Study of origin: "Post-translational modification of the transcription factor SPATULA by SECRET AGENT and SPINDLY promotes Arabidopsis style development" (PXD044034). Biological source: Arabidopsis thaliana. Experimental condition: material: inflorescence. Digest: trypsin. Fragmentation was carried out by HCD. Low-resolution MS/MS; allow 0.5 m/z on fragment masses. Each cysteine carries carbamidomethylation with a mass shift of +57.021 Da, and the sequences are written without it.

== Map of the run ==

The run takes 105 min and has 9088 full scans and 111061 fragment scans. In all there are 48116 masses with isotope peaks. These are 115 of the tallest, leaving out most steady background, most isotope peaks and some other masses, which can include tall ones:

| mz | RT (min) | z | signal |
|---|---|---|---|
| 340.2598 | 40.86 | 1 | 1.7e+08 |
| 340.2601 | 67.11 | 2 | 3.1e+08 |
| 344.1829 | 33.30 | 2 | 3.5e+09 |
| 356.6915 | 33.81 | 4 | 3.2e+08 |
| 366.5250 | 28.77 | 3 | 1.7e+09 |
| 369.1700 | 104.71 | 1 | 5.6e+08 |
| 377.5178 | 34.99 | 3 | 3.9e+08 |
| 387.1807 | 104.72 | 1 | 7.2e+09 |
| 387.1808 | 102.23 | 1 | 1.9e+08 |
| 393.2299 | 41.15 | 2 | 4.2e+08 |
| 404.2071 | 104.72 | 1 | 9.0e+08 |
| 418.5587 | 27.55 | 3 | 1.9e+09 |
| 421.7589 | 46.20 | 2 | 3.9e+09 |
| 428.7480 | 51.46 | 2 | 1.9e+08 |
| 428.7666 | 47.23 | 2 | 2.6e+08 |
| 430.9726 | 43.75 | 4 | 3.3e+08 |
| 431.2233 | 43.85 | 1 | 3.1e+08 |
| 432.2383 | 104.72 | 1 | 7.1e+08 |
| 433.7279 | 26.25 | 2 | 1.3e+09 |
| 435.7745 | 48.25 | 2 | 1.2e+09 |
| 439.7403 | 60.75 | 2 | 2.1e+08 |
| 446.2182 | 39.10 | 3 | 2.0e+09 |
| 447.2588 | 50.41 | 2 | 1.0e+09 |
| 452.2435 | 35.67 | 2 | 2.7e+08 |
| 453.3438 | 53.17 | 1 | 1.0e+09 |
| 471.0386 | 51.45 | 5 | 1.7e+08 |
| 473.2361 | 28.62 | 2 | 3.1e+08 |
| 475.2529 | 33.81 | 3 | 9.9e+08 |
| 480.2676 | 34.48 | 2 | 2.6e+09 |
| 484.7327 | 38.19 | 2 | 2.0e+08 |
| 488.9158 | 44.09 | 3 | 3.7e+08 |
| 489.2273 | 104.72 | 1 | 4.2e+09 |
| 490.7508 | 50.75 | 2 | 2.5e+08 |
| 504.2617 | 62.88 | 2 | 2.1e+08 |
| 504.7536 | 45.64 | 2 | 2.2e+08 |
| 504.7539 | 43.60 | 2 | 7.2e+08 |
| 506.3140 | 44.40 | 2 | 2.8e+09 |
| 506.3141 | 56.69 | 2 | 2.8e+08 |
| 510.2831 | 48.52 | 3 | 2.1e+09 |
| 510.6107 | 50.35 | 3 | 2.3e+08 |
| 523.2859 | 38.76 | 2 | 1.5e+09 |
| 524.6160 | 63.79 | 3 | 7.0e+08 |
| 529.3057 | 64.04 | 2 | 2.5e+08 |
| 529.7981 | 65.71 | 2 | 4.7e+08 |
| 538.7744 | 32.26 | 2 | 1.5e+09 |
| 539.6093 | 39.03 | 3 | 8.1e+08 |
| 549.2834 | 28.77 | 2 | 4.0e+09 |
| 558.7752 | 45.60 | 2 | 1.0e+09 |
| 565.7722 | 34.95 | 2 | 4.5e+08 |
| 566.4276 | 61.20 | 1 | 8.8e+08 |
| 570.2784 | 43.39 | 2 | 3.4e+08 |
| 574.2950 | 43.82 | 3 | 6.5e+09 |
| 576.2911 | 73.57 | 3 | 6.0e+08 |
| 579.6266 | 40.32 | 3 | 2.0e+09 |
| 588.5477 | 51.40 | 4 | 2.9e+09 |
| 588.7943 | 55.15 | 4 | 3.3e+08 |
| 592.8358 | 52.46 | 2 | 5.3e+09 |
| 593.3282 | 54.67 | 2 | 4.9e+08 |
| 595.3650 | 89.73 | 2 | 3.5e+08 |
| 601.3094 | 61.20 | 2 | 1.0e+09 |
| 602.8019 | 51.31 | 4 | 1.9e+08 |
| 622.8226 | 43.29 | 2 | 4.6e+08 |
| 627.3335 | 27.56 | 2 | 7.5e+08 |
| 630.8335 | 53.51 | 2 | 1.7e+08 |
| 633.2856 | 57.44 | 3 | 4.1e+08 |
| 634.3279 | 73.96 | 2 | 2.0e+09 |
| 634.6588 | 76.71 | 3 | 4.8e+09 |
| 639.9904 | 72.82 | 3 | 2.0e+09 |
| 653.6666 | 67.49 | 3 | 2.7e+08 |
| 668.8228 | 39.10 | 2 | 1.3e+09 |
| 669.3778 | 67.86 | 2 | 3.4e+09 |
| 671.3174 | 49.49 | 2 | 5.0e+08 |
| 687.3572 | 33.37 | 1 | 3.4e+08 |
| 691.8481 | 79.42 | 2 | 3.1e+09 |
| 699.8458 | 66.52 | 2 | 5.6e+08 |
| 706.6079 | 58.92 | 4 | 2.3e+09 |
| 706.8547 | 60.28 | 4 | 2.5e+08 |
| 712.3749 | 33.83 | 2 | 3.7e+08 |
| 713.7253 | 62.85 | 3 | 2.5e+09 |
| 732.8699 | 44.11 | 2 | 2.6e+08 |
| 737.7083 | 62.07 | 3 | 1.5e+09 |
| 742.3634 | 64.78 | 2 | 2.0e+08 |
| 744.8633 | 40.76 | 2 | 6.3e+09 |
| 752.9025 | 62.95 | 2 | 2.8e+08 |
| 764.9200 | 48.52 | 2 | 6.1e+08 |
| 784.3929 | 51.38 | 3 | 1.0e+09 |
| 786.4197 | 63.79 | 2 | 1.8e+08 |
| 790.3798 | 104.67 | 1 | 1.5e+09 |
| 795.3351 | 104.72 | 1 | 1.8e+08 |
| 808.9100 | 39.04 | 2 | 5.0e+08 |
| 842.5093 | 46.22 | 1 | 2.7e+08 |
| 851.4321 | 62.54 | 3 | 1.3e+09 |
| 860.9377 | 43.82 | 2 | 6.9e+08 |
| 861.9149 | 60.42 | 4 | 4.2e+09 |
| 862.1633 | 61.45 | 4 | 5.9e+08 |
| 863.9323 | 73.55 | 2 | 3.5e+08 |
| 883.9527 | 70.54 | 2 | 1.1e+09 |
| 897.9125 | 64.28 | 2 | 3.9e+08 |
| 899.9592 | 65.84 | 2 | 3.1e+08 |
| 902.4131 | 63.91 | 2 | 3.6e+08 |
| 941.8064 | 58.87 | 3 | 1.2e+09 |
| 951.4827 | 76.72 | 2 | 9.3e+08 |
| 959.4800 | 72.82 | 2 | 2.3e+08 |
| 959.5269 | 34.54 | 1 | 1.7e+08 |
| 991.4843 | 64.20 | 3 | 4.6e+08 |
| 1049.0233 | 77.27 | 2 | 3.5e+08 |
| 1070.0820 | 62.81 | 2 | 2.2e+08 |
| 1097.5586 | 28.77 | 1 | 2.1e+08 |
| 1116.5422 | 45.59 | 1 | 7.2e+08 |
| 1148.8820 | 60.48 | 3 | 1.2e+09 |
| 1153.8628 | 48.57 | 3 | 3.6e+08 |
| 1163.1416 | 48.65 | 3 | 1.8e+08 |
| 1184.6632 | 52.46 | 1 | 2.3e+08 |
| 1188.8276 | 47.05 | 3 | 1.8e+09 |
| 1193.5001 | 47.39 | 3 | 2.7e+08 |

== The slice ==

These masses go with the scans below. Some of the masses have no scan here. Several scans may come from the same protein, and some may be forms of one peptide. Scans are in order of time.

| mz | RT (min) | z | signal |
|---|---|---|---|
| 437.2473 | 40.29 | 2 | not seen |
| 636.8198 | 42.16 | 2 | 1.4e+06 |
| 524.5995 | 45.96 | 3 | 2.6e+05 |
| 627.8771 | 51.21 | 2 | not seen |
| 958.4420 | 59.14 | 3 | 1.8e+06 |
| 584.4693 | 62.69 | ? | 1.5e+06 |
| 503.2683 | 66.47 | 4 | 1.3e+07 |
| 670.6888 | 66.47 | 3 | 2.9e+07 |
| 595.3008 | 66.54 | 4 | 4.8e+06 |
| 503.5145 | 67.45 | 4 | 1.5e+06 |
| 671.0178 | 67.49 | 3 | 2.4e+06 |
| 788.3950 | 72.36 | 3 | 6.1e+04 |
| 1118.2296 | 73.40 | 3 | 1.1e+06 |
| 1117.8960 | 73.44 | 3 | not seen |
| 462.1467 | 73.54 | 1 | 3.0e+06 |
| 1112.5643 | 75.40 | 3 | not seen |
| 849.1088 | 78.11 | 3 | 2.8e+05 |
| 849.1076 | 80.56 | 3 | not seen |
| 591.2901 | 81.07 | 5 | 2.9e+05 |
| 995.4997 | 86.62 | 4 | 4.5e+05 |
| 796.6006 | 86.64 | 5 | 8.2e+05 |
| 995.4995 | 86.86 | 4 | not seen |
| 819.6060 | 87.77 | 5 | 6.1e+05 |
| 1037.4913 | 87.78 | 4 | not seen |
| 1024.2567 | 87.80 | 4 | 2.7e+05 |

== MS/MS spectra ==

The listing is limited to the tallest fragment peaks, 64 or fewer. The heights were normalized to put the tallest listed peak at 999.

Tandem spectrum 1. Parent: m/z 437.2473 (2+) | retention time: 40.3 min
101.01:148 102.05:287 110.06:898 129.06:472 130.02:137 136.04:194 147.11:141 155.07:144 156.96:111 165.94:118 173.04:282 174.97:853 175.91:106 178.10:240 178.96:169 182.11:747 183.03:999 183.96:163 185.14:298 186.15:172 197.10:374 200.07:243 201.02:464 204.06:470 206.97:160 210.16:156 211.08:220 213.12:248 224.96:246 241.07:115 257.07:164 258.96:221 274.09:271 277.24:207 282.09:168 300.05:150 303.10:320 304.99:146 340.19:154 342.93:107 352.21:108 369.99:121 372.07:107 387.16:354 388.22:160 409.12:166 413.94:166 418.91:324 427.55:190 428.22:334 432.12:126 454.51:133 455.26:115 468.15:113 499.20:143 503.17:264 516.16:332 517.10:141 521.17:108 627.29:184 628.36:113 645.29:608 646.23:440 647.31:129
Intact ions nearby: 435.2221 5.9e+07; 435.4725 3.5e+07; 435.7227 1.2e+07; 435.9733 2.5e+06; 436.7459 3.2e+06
Fragment assignments: 101.01 a_1, 174.97 y_1, 200.07 a_2, 211.08 b_2-NH3, 257.07 y_2-NH3, 274.09 y_2, 387.16 y_3, 468.15 b_4-H2O, 499.20 y_4-NH3, 516.16 y_4, 517.10 y_4 isotope, 627.29 y_5-H2O, 645.29 y_5
First choice: QVEELVR isolated at M+1 [99%]

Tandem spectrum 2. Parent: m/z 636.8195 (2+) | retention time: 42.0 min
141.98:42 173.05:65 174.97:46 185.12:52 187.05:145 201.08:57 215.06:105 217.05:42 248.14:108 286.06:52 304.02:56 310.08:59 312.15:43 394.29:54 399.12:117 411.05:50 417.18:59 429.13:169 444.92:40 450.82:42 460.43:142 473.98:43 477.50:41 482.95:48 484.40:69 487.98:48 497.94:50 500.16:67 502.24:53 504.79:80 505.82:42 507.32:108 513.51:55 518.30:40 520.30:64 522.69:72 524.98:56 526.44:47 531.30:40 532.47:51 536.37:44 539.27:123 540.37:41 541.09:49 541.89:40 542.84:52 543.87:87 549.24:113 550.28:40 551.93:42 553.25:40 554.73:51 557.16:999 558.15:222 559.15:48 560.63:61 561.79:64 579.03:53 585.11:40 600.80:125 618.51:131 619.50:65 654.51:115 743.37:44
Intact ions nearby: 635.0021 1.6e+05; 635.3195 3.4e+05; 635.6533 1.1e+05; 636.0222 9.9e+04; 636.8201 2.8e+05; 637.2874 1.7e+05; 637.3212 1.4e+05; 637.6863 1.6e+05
Fragment assignments: 187.05 a_2, 215.06 b_2, 248.14 y_2, 312.15 b_3-H2O, 399.12 b_4-H2O, 417.18 b_4, 429.13 y_8 2+, 460.43 y_4, 502.24 a_5, 539.27 y_5-H2O, 557.16 y_5, 558.15 y_5 isotope, 743.37 y_7
First choice: ITDSLADPPDTK [99%]

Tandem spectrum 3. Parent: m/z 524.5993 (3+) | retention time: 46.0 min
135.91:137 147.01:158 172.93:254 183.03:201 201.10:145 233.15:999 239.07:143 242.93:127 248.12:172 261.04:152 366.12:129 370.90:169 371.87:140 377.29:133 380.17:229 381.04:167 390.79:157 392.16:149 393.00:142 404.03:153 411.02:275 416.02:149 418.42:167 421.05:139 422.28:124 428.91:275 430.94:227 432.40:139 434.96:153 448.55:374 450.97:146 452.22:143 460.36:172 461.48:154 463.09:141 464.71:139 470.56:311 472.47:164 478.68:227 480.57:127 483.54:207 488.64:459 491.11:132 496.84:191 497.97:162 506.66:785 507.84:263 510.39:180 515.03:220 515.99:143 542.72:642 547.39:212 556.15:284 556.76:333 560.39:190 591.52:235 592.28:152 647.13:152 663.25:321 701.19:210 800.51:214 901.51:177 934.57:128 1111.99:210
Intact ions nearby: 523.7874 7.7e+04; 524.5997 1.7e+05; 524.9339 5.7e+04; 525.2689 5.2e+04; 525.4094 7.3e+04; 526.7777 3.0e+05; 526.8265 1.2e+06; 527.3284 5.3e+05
Fragment assignments: 135.91 immonium Y, 147.01 y_1, 233.15 a_2, 248.12 y_2, 261.04 b_2, 515.03 b_9-H2O 2+, 556.76 y_9 2+, 663.25 y_5, 800.51 y_6, 901.51 y_7
First choice: FIEAPLTHHDYTK [99%]

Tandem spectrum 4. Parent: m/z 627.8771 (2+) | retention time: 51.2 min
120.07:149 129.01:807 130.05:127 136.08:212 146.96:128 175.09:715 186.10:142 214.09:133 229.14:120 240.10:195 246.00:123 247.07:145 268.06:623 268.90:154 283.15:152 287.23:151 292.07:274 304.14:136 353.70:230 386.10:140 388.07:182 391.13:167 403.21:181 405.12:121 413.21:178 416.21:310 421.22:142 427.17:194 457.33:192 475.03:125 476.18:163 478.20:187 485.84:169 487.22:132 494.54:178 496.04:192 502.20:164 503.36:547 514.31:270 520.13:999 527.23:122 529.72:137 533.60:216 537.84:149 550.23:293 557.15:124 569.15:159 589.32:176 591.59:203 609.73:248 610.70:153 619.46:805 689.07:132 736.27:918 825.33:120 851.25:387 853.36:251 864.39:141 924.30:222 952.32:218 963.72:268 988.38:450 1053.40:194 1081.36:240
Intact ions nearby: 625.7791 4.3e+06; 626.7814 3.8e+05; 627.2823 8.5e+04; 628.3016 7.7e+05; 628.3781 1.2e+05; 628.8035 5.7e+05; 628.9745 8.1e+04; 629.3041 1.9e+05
Fragment assignments: 129.01 y_1-H2O, 146.96 y_1, 229.14 y_2-NH3, 246.00 y_2, 292.07 b_2, 391.13 b_3, 416.21 y_4, 503.36 y_5, 589.32 b_5, 864.39 y_8, 963.72 y_9
First choice: YKVVVYSAVVK [75%] / anything else [25%]

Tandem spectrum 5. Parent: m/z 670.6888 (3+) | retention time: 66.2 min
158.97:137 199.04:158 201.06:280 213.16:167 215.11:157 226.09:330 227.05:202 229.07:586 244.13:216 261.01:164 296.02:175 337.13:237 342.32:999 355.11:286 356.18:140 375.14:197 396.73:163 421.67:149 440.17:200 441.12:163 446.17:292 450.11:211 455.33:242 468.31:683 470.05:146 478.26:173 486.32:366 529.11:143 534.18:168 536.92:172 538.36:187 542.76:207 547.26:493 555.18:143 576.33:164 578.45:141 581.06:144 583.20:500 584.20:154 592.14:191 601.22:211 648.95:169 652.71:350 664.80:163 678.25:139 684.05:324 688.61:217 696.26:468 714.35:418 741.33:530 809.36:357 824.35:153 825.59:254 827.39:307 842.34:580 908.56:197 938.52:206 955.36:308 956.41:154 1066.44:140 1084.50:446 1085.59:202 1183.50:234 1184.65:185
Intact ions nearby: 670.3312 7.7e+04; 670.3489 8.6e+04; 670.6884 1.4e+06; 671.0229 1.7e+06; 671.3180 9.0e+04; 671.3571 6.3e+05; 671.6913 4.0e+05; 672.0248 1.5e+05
Fragment assignments: 244.13 y_2-NH3 or b_4 2+, 261.01 y_2, 355.11 b_3-H2O, 375.14 y_3, 421.67 y_8 2+, 446.17 y_4, 478.26 y_9 2+, 486.32 b_4, 542.76 y_10 2+, 547.26 y_5, 583.20 b_5-H2O or y_11-H2O 2+, 592.14 y_11 2+, 601.22 b_5, 648.95 y_12 2+, 664.80 parent-H2O 3+, 696.26 b_6-H2O, 714.35 b_6, 741.33 y_7, 809.36 b_7-H2O or b_15-H2O 2+, 824.35 y_8-H2O, 827.39 b_7, 842.34 y_8, 955.36 y_9, 956.41 y_9 isotope, 1066.44 y_10-H2O, 1084.50 y_10, 1085.59 y_10 isotope, 1183.50 y_11, 1184.65 y_11 isotope
First choice: EDKIDILVELTGHTANNK [99%]

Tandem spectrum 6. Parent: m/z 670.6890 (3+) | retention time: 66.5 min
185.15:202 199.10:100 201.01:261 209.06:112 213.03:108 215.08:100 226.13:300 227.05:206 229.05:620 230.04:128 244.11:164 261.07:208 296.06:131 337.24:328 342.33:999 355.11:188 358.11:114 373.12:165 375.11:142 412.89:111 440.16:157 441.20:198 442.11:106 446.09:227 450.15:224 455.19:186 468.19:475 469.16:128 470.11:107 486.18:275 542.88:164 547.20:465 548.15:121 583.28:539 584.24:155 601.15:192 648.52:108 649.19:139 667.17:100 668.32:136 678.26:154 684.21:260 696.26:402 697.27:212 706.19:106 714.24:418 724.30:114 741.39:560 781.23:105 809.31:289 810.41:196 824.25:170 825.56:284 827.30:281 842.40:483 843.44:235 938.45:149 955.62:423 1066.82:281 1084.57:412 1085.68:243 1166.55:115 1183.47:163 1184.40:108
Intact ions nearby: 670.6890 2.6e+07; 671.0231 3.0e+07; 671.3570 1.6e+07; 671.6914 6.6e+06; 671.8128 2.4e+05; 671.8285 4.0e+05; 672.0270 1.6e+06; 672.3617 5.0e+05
The same precursor as scan 5 and at about the same time. Shared peaks include scan 5's y_5, y_7, y_8, y_9, y_10, y_10 2+, y_11 and y_12 2+.
Fragment assignments: 244.11 y_2-NH3 or b_4 2+, 261.07 y_2, 355.11 b_3-H2O, 358.11 y_3-NH3 or b_6 2+, 373.12 b_3, 375.11 y_3, 446.09 y_4, 468.19 b_4-H2O, 469.16 b_4-H2O isotope, 486.18 b_4, 542.88 y_10 2+, 547.20 y_5, 548.15 y_5 isotope, 601.15 b_5, 649.19 y_12 2+, 667.17 y_6-NH3, 684.21 y_6, 696.26 b_6-H2O or y_13-H2O 2+, 714.24 b_6, 741.39 y_7, 809.31 b_7-H2O or b_15-H2O 2+, 824.25 y_8-H2O, 827.30 b_7, 842.40 y_8, 843.44 y_8 isotope, 955.62 y_9, 1084.57 y_10, 1085.68 y_10 isotope, 1183.47 y_11, 1184.40 y_11 isotope
First choice: EDKIDILVELTGHTANNK [99%]

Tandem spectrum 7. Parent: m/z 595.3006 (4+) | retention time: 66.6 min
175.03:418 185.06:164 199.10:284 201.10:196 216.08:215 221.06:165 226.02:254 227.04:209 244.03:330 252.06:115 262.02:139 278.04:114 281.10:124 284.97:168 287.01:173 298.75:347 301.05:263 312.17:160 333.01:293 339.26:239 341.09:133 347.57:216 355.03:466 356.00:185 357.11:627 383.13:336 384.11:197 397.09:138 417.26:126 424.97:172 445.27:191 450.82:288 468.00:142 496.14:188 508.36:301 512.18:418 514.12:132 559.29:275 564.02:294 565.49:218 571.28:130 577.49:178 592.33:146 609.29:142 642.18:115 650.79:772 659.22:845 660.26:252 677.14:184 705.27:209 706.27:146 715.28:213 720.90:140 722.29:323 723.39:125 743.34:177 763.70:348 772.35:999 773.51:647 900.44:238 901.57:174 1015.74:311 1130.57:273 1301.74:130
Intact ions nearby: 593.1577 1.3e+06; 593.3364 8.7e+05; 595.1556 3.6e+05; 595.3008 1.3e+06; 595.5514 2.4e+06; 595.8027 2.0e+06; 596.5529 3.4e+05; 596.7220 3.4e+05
Fragment assignments: 175.03 y_1, 199.10 a_2, 312.17 y_2, 383.13 y_3, 445.27 b_4, 450.82 y_7 2+, 508.36 y_8 2+, 512.18 y_4, 559.29 b_5 or b_10-H2O 2+, 650.79 y_11 2+, 659.22 y_5, 660.26 y_5 isotope, 705.27 b_6-NH3, 715.28 y_12 2+, 722.29 b_6, 723.39 b_6 isotope, 772.35 y_6, 773.51 y_6 isotope, 900.44 y_7, 901.57 y_7 isotope, 1130.57 y_9
First choice: LLAM[Oxidation]NYINEGLDDKLFEAHR [99%]

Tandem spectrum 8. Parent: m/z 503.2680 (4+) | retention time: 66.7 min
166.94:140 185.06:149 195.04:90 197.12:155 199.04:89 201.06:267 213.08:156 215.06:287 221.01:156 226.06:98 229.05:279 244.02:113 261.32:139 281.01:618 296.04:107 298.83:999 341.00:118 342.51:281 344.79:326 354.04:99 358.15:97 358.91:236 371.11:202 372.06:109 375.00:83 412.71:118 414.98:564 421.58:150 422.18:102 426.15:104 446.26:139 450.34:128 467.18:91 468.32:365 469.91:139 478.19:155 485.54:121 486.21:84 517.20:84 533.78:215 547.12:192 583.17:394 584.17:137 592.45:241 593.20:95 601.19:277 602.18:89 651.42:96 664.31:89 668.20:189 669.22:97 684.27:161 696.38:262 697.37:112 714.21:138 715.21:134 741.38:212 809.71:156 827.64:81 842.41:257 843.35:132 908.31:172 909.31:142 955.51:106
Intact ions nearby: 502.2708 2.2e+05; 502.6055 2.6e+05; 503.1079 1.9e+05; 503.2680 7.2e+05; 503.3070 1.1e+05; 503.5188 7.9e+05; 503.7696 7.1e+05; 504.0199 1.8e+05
The same neutral mass as scan 5, at another charge and at about the same time. The peaks in common include that scan's y_3, y_4, y_5, y_7, y_8, y_9, y_9 2+ and y_11 2+.
Fragment assignments: 358.15 y_3-NH3 or b_6 2+, 375.00 y_3, 446.26 y_4, 468.32 b_4-H2O, 478.19 y_9 2+, 486.21 b_4, 547.12 y_5, 583.17 b_5-H2O or y_11-H2O 2+, 592.45 y_11 2+, 601.19 b_5, 602.18 b_5 isotope, 684.27 y_6, 696.38 b_6-H2O or y_13-H2O 2+, 714.21 b_6, 741.38 y_7, 842.41 y_8, 843.35 y_8 isotope, 955.51 y_9
First choice: EDKIDILVELTGHTANNK [99%]

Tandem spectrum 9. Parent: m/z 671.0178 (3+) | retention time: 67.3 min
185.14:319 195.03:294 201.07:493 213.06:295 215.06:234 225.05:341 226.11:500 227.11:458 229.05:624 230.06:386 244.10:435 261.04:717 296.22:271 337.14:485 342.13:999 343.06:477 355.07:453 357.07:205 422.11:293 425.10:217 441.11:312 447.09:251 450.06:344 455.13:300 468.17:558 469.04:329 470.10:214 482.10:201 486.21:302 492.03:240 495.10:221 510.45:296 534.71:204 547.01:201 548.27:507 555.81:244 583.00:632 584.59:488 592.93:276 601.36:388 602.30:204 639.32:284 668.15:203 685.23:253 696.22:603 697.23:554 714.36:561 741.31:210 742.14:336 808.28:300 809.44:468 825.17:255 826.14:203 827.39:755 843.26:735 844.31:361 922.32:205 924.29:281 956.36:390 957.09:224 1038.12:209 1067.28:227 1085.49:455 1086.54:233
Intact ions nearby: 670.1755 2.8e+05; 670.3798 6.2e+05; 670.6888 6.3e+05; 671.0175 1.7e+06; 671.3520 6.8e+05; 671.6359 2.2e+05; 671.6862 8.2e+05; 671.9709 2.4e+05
Relative to scan 6, the neutral mass is about 0.99 Da heavier. Recurring here: scan 6's b_4, b_5, b_6, b_7 and y_2.
Fragment assignments: 261.04 y_2, 422.11 y_8 2+, 447.09 y_4, 486.21 b_4, 547.01 y_15 3+, 548.27 y_5, 584.59 b_16 3+ or b_10 2+, 592.93 y_11 2+, 601.36 b_5, 602.30 b_5 isotope, 685.23 y_6, 714.36 b_6, 742.14 y_7, 809.44 b_7-H2O or b_15-H2O 2+, 827.39 b_7, 843.26 y_8, 844.31 y_8 isotope, 956.36 y_9, 1085.49 y_10, 1086.54 y_10 isotope
First choice: EDKIDILVELTGHTAN[Deamidated]NK [75%] / EDKIDILVELTGHTANN[Deamidated]K [25%]
The fragments leave the site open.

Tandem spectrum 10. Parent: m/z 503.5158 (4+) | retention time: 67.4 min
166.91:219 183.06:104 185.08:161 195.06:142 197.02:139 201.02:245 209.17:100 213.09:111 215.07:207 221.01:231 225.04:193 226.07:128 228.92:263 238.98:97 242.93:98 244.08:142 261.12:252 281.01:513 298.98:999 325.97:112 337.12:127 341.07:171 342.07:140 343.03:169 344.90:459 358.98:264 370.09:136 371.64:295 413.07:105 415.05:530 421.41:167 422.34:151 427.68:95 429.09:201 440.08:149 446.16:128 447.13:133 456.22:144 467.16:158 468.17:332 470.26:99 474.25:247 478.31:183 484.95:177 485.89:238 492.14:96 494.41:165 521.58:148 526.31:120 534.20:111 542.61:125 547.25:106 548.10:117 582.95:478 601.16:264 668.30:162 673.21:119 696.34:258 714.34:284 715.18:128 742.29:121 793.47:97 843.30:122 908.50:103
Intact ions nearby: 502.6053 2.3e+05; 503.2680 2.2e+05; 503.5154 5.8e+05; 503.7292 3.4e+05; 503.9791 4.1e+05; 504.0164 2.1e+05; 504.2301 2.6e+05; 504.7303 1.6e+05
Against scan 6, the neutral mass is about 0.99 Da heavier. Recurring here: scan 6's b_5, b_6 and y_2.
Fragment assignments: 244.08 y_2-NH3 or b_4 2+, 261.12 y_2, 344.90 a_3, 447.13 y_4, 468.17 b_4-H2O, 548.10 y_5, 601.16 b_5, 696.34 b_6-H2O, 714.34 b_6, 715.18 b_6 isotope, 742.29 y_7, 843.30 y_8
First choice: EDKIDILVELTGHTAN[Deamidated]NK [80%] / EDKIDILVELTGHTANN[Deamidated]K [10%]
The fragments leave the site open.

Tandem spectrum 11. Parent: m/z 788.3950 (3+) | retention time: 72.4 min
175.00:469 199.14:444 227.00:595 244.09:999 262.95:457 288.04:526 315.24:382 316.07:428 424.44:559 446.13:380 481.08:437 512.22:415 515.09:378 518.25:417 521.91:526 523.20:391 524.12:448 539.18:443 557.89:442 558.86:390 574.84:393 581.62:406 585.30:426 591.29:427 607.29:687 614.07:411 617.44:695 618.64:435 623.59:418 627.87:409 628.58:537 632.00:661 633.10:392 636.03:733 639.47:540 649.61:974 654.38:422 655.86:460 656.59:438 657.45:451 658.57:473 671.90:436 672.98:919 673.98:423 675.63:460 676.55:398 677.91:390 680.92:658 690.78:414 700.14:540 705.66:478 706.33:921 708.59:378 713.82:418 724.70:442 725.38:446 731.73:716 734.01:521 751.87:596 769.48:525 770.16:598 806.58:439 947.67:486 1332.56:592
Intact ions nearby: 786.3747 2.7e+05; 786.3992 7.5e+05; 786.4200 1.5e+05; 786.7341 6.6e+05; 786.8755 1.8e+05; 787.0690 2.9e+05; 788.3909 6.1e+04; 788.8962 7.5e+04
Fragment assignments: none
First choice: no reliable match

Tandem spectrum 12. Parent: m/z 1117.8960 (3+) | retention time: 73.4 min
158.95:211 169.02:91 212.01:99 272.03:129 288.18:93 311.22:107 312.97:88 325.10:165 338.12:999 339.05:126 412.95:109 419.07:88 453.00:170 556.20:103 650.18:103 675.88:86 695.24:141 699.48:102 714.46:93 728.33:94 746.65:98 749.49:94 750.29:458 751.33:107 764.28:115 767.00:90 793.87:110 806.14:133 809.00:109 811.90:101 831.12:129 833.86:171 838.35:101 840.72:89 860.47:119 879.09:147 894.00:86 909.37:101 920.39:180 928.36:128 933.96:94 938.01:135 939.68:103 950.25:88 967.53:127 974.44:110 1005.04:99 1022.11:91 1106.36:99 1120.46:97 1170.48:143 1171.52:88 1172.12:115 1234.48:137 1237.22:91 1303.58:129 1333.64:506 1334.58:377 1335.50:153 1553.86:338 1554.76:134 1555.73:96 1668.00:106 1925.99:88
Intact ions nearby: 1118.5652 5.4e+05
Fragment assignments: 158.95 immonium W, 272.03 b_3, 338.12 y_2, 419.07 b_4, 453.00 y_3, 650.18 b_6, 699.48 b_13 2+, 750.29 y_6, 751.33 y_6 isotope, 806.14 b_7, 833.86 y_15 2+ or b_15-H2O 2+, 920.39 y_8, 928.36 b_17 2+, 974.44 b_9, 1170.48 b_11, 1171.52 b_11 isotope, 1333.64 y_12, 1334.58 y_12 isotope, 1553.86 y_14, 1554.76 y_14 isotope
First choice: LGTM[Oxidation]ACRPAPVQVTWIGYPNTTGLPTVDYR isolated at M+1 [98%]

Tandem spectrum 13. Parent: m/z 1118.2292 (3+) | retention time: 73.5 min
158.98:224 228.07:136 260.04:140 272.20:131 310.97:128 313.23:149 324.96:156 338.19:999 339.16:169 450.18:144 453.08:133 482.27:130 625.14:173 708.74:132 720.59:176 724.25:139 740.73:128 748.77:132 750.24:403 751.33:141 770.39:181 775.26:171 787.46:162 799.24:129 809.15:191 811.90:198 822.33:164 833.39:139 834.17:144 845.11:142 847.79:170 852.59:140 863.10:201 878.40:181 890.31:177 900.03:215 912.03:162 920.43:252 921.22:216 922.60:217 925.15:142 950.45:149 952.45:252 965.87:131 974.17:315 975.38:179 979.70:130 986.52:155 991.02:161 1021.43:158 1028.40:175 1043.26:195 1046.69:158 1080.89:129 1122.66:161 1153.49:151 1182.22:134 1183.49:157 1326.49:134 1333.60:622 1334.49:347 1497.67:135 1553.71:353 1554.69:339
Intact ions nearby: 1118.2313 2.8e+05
Fragment assignments: 158.98 immonium W, 272.20 b_3, 338.19 y_2, 453.08 y_3, 748.77 y_13 2+, 750.24 y_6, 751.33 y_6 isotope, 834.17 y_15 2+ or b_15-H2O 2+, 920.43 y_8, 974.17 b_9, 1021.43 y_9, 1122.66 y_10, 1153.49 b_11-NH3, 1333.60 y_12, 1334.49 y_12 isotope, 1553.71 y_14, 1554.69 y_14 isotope
First choice: LGTM[Oxidation]ACRPAPVQVTWIGYPNTTGLPTVDYR isolated at M+2 [90%]

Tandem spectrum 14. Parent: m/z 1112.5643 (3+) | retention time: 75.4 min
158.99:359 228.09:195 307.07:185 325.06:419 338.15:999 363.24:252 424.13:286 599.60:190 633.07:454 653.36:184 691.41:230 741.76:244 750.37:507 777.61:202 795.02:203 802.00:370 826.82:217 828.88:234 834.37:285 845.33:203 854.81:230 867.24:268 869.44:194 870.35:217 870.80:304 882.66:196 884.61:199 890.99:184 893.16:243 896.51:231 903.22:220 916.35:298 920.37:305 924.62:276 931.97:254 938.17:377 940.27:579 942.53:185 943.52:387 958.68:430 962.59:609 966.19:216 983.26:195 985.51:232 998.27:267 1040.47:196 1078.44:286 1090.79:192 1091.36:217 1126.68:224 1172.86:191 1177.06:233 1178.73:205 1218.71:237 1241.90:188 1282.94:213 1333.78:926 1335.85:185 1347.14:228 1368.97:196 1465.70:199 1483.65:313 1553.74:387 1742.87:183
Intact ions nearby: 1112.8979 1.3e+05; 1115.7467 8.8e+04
Fragment assignments: 158.99 immonium W, 338.15 y_2, 653.36 y_5, 691.41 b_13 2+, 741.76 b_14 2+, 750.37 y_6, 777.61 y_14 2+, 834.37 y_15 2+, 869.44 b_8-H2O, 870.35 b_8-NH3, 882.66 b_16-H2O 2+, 920.37 y_8, 958.68 b_9, 1091.36 y_19 2+, 1218.71 y_11-H2O, 1333.78 y_12, 1465.70 b_14-NH3, 1553.74 y_14
First choice: LGTMACRPAPVQVTWIGYPNTTGLPTVDYR isolated at M+1 [90%]

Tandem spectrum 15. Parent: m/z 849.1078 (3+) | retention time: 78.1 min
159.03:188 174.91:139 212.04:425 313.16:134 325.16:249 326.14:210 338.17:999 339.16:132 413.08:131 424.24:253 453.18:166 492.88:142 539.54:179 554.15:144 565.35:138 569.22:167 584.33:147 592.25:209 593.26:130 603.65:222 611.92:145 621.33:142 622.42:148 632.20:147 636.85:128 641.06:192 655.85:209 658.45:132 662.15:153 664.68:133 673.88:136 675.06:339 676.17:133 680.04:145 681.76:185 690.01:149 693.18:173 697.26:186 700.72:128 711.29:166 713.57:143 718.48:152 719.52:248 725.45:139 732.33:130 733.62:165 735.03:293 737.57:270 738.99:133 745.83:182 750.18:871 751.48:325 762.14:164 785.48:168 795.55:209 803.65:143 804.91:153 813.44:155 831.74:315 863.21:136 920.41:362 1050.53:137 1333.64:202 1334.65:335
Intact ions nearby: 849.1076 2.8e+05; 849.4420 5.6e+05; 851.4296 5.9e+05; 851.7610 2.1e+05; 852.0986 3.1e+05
Fragment assignments: 159.03 immonium W, 338.17 y_2, 453.18 y_3, 592.25 b_6, 658.45 y_12-H2O 2+, 732.33 y_6-H2O, 750.18 y_6, 813.44 b_15 2+, 920.41 y_8, 1333.64 y_12
First choice: PAPVQVTWIGYPNTTGLPTVDYR [90%]

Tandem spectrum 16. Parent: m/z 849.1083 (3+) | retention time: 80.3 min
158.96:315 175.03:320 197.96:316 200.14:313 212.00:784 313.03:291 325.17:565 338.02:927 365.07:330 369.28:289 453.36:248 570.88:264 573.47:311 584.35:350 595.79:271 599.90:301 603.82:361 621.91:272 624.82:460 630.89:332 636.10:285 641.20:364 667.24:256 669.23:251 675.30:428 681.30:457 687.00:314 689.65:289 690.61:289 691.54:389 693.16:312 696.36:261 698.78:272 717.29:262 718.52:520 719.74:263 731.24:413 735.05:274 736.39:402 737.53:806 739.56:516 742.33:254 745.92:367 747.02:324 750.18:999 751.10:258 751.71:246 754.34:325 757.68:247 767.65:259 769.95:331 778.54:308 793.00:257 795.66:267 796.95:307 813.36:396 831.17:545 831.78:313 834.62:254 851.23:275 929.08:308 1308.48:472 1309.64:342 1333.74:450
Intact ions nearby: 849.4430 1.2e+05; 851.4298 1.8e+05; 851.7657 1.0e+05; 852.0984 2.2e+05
Same precursor as scan 15, but 2 min later. Recurring here: that scan's b_15 2+, y_2, y_3, y_6 and y_12.
Fragment assignments: 158.96 immonium W, 175.03 y_1, 338.02 y_2, 365.07 b_4, 453.36 y_3, 636.10 y_5-NH3, 667.24 y_12 2+, 675.30 b_7-H2O, 693.16 b_7, 750.18 y_6, 751.10 y_6 isotope, 813.36 b_15 2+, 1333.74 y_12
First choice: PAPVQVTWIGYPNTTGLPTVDYR [80%] / anything else [20%]

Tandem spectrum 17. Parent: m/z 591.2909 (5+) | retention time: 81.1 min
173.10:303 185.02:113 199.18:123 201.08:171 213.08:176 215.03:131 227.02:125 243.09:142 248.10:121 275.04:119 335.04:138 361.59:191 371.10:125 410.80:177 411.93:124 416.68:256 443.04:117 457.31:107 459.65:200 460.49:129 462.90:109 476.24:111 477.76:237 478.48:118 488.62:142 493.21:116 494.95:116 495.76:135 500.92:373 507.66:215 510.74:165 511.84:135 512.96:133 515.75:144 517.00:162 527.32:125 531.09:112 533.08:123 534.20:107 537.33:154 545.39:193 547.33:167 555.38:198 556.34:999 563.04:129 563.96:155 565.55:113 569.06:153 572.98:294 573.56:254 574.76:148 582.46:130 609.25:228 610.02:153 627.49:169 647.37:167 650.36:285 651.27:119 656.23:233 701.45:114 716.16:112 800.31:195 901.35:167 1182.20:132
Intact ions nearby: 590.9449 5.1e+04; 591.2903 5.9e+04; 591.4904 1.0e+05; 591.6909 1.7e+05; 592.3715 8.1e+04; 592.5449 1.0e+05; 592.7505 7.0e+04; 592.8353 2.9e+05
Compared with scan 3, this peptide measures about 1380.64 Da heavier. The peaks in common include that scan's y_2, y_6, y_7 and y_9 2+.
Fragment assignments: 173.10 a_2, 201.08 b_2, 248.10 y_2, 556.34 y_9 2+, 800.31 y_6, 901.35 y_7
First choice: ISPDFFTHSVSYFIEAPLTHHDYTK [99%]

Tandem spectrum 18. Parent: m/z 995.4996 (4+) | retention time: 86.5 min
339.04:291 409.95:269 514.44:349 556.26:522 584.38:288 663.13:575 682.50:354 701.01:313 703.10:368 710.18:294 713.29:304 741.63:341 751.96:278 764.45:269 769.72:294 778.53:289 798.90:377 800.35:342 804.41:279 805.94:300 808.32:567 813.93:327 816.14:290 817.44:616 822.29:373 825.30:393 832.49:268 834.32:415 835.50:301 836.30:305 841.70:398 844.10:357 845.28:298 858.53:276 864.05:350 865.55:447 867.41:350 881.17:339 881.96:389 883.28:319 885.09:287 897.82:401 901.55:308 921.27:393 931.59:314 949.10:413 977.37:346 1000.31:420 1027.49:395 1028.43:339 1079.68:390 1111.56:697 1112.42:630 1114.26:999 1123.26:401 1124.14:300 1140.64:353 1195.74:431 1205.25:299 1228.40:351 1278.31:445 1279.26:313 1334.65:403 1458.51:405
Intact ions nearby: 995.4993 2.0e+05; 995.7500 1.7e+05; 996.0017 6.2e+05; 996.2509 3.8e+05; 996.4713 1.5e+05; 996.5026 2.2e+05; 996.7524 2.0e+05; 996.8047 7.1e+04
Compared with scan 3, the neutral mass is about 2407.19 Da heavier. The peaks in common include scan 3's y_5, y_6 and y_7.
Fragment assignments: 514.44 b_9 2+, 663.13 y_5, 800.35 y_6, 858.53 b_15-H2O 2+, 867.41 b_15 2+, 901.55 y_7, 1027.49 b_9, 1079.68 b_19 2+, 1111.56 y_9, 1123.26 b_20 2+, 1140.64 b_10, 1278.31 b_22 2+, 1334.65 b_23 2+
First choice: PERPITIGYISPDFFTHSVSYFIEAPLTHHDYTK [90%]

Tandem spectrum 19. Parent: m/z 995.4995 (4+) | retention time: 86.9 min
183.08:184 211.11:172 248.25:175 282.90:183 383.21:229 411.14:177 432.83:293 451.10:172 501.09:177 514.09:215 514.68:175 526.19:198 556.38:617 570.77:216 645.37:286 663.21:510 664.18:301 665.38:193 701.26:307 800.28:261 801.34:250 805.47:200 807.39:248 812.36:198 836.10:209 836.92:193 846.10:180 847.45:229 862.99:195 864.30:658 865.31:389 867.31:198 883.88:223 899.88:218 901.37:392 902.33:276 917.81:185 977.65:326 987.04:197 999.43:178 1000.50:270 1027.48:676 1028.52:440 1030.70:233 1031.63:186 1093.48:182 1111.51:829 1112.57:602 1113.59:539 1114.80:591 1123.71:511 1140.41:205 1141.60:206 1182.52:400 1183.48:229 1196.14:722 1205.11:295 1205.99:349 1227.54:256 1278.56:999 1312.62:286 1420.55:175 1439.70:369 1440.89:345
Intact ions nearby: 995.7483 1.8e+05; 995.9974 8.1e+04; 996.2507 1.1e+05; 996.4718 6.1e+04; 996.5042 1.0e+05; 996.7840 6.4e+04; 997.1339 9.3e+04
The same precursor as scan 18 and at about the same time. Recurring here: scan 18's b_9, b_9 2+, b_15 2+, y_5, y_6, y_7 and y_9.
Fragment assignments: 383.21 b_3, 411.14 y_3, 432.83 b_8 2+, 451.10 y_7 2+, 514.68 b_9 2+, 526.19 y_4, 556.38 y_9 2+, 570.77 b_10 2+, 663.21 y_5, 800.28 y_6, 807.39 b_7, 847.45 b_8-NH3 or y_21 3+, 864.30 b_8, 865.31 b_8 isotope, 867.31 b_15 2+, 901.37 y_7, 902.33 y_7 isotope, 977.65 b_17-H2O 2+, 1027.48 b_9, 1028.52 b_9 isotope, 1093.48 y_9-H2O, 1111.51 y_9, 1112.57 y_9 isotope, 1123.71 y_19 2+, 1182.52 y_10, 1183.48 y_10 isotope, 1227.54 b_11, 1278.56 b_22 2+ or b_33 3+, 1420.55 y_24 2+, 1439.70 b_13, 1440.89 b_13 isotope
First choice: PERPITIGYISPDFFTHSVSYFIEAPLTHHDYTK [99%]

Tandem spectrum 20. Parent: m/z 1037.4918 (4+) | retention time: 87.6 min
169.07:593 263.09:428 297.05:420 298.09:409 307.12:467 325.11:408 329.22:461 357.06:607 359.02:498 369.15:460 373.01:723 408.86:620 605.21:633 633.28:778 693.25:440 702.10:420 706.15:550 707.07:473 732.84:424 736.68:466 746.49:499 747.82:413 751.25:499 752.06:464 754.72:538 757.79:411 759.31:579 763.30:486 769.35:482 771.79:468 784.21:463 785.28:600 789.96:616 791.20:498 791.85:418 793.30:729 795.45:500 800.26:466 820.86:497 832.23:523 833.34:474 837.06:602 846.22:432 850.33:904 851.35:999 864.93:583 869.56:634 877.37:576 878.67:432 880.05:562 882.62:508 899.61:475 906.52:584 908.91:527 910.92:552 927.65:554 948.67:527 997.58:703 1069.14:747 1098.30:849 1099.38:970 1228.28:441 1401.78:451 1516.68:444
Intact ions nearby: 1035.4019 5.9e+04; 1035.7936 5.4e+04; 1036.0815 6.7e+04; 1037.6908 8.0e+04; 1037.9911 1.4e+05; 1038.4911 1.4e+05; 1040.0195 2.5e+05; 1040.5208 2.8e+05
Fragment assignments: 633.28 b_5, 706.15 y_6, 793.30 y_7, 850.33 y_8, 997.58 y_9, 1098.30 y_10, 1401.78 b_26 2+ or y_13
First choice: LPDCFLCYTPSPEAGPVCPTPALSNGFVTFGSFNNLAK isolated at M+1 [80%] / LPDCFLCYTPSPEAGPVCPTPALSN[Deamidated]GFVTFGSFNNLAK [10%]
The extra dalton could be deamidation or an isotope peak.

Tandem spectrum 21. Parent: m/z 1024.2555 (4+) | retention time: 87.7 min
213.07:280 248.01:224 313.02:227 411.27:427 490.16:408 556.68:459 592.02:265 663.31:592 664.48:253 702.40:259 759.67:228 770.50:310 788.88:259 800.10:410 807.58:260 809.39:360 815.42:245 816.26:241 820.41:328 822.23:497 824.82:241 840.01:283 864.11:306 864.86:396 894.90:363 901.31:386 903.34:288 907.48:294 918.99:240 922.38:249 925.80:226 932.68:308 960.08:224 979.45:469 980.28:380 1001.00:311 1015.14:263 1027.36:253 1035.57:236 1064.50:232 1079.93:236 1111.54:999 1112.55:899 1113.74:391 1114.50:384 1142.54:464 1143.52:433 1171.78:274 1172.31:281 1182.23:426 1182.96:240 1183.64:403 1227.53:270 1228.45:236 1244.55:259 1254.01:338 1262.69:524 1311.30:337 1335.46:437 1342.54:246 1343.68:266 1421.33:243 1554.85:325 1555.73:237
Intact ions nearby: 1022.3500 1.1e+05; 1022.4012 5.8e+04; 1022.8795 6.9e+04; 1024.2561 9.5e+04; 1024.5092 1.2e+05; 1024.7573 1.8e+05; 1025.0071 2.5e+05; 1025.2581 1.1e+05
Against scan 18, the neutral mass is about 115.02 Da heavier. The peaks in common include that scan's y_5, y_6, y_7 and y_9. Shifted by that mass, divided by the ion's charge: that scan's b_9 to 1142.54 (b_10 here), b_22 2+ to 1335.46 (b_23 2+ here).
Fragment assignments: 213.07 b_2, 248.01 y_2, 411.27 y_3, 490.16 b_9 2+, 592.02 y_10 2+, 663.31 y_5, 664.48 y_5 isotope, 800.10 y_6, 809.39 b_7, 901.31 y_7, 922.38 b_8, 979.45 b_9, 1111.54 y_9, 1142.54 b_10, 1171.78 b_21-H2O 2+, 1227.53 a_11, 1335.46 b_23 2+, 1342.54 b_12, 1554.85 b_14, 1555.73 b_14 isotope
First choice: DPERPITIGYISPDFFTHSVSYFIEAPLTHHDYTK [99%]

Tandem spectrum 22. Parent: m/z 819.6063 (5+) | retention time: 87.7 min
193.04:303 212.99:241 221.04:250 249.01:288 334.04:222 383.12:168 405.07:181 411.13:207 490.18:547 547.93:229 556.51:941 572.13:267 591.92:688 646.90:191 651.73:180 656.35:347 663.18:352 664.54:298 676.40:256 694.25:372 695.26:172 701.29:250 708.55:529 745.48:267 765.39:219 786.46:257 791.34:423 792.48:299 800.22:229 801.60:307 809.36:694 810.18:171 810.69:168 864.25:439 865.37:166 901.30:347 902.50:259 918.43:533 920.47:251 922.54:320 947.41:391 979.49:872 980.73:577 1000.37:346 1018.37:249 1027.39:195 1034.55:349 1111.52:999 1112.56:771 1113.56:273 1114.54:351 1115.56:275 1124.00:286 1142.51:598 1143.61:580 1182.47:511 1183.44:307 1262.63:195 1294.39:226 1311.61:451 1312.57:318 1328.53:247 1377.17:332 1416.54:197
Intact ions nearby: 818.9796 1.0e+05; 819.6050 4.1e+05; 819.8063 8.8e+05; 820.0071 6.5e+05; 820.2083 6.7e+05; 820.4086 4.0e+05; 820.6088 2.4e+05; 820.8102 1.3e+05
Same neutral mass as scan 21, in a different charge state and at about the same time. The peaks in common include scan 21's b_9 2+, b_10, y_3, y_5, y_6, y_7, y_9 and y_10 2+.
Fragment assignments: 212.99 b_2, 405.07 b_7 2+, 411.13 y_3, 490.18 b_9 2+, 591.92 y_10 2+, 656.35 y_11 2+, 663.18 y_5, 786.46 y_13 2+, 791.34 b_7-H2O, 800.22 y_6, 809.36 b_7, 810.18 b_7 isotope, 901.30 y_7, 918.43 y_23 3+, 922.54 b_8, 947.41 y_24 3+, 979.49 b_9, 1111.52 y_9, 1112.56 y_9 isotope, 1124.00 y_19 2+, 1142.51 b_10, 1182.47 y_10, 1183.44 y_10 isotope, 1311.61 y_11, 1312.57 y_11 isotope, 1328.53 y_22 2+
First choice: DPERPITIGYISPDFFTHSVSYFIEAPLTHHDYTK [99%]

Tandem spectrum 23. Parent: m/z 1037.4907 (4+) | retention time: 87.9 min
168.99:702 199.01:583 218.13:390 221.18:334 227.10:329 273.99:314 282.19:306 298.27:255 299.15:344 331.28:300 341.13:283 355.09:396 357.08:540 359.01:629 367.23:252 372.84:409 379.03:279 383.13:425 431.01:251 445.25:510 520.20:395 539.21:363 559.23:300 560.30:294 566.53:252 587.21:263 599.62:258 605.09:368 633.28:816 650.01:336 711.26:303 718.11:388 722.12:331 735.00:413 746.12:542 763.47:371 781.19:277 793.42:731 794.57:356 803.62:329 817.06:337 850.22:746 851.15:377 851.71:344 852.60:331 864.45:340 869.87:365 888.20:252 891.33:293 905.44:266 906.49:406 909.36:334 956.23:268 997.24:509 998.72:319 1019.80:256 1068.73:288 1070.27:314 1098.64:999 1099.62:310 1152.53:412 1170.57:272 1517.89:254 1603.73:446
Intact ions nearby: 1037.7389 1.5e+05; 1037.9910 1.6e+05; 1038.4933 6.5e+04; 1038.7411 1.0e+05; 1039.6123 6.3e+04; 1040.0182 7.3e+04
Fragment assignments: 218.13 y_2, 298.27 a_3, 331.28 y_3, 445.25 y_4, 559.23 y_5, 599.62 y_11 2+, 633.28 b_5, 793.42 y_7, 794.57 y_7 isotope, 850.22 y_8, 851.15 y_8 isotope, 888.20 b_7-H2O, 906.49 b_7, 997.24 y_9, 1098.64 y_10, 1099.62 y_10 isotope, 1170.57 b_9, 1603.73 y_15
First choice: LPDCFLCYTPSPEAGPVCPTPALSN[Deamidated]GFVTFGSFNNLAK [65%] / LPDCFLCYTPSPEAGPVCPTPALSNGFVTFGSFNNLAK isolated at M+1 [20%] / anything else [15%]
The extra dalton could be deamidation or an isotope peak.

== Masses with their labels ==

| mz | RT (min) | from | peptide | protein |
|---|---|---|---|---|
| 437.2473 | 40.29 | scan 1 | QVEELVR isolated at M+1 | SPY |
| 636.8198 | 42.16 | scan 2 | ITDSLADPPDTK | SPY |
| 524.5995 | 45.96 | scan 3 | FIEAPLTHHDYTK | SPY |
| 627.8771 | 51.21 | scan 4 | YKVVVYSAVVK (uncertain) | SPY, if the peptide is right |
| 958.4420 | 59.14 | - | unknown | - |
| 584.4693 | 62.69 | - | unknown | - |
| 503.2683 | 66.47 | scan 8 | EDKIDILVELTGHTANNK | SPY |
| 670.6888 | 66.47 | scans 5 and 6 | EDKIDILVELTGHTANNK | SPY |
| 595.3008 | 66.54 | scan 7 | LLAM[Oxidation]NYINEGLDDKLFEAHR | SPY |
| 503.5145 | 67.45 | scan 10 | EDKIDILVELTGHTAN[Deamidated]NK (site uncertain) | SPY |
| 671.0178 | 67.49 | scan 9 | EDKIDILVELTGHTAN[Deamidated]NK (site uncertain) | SPY |
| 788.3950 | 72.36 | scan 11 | unknown | - |
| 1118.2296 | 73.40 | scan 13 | LGTM[Oxidation]ACRPAPVQVTWIGYPNTTGLPTVDYR isolated at M+2 | SPY |
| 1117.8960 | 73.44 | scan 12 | LGTM[Oxidation]ACRPAPVQVTWIGYPNTTGLPTVDYR isolated at M+1 | SPY |
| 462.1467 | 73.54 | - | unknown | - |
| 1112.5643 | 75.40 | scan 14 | LGTMACRPAPVQVTWIGYPNTTGLPTVDYR isolated at M+1 | SPY |
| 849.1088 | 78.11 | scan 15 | PAPVQVTWIGYPNTTGLPTVDYR | SPY |
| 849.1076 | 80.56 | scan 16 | PAPVQVTWIGYPNTTGLPTVDYR (uncertain) | SPY, if the peptide is right |
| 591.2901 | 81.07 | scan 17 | ISPDFFTHSVSYFIEAPLTHHDYTK | SPY |
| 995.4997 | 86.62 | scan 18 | PERPITIGYISPDFFTHSVSYFIEAPLTHHDYTK | SPY |
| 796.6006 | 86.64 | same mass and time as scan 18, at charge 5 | PERPITIGYISPDFFTHSVSYFIEAPLTHHDYTK | SPY |
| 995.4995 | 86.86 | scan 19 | PERPITIGYISPDFFTHSVSYFIEAPLTHHDYTK | SPY |
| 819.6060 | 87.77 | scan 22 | DPERPITIGYISPDFFTHSVSYFIEAPLTHHDYTK | SPY |
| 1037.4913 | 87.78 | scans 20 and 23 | LPDCFLCYTPSPEAGPVCPTPALSNGFVTFGSFNNLAK isolated at M+1 (uncertain) | SPY |
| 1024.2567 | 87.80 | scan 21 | DPERPITIGYISPDFFTHSVSYFIEAPLTHHDYTK | SPY |

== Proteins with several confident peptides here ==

- Scans 1, 2, 3, 5, 6, 7, 8, 9, 10, 12, 13, 14, 15, 17, 18, 19, 20, 21, 22 and 23: 11 peptides of Probable UDP-N-acetylglucosamine--peptide N-acetylglucosaminyltransferase SPINDLY (SPY, Q96301). These scans cover residues 438-457, 478-512, 559-618 and 621-665 of its 914 residues. Scans 4 and 16 may belong here too.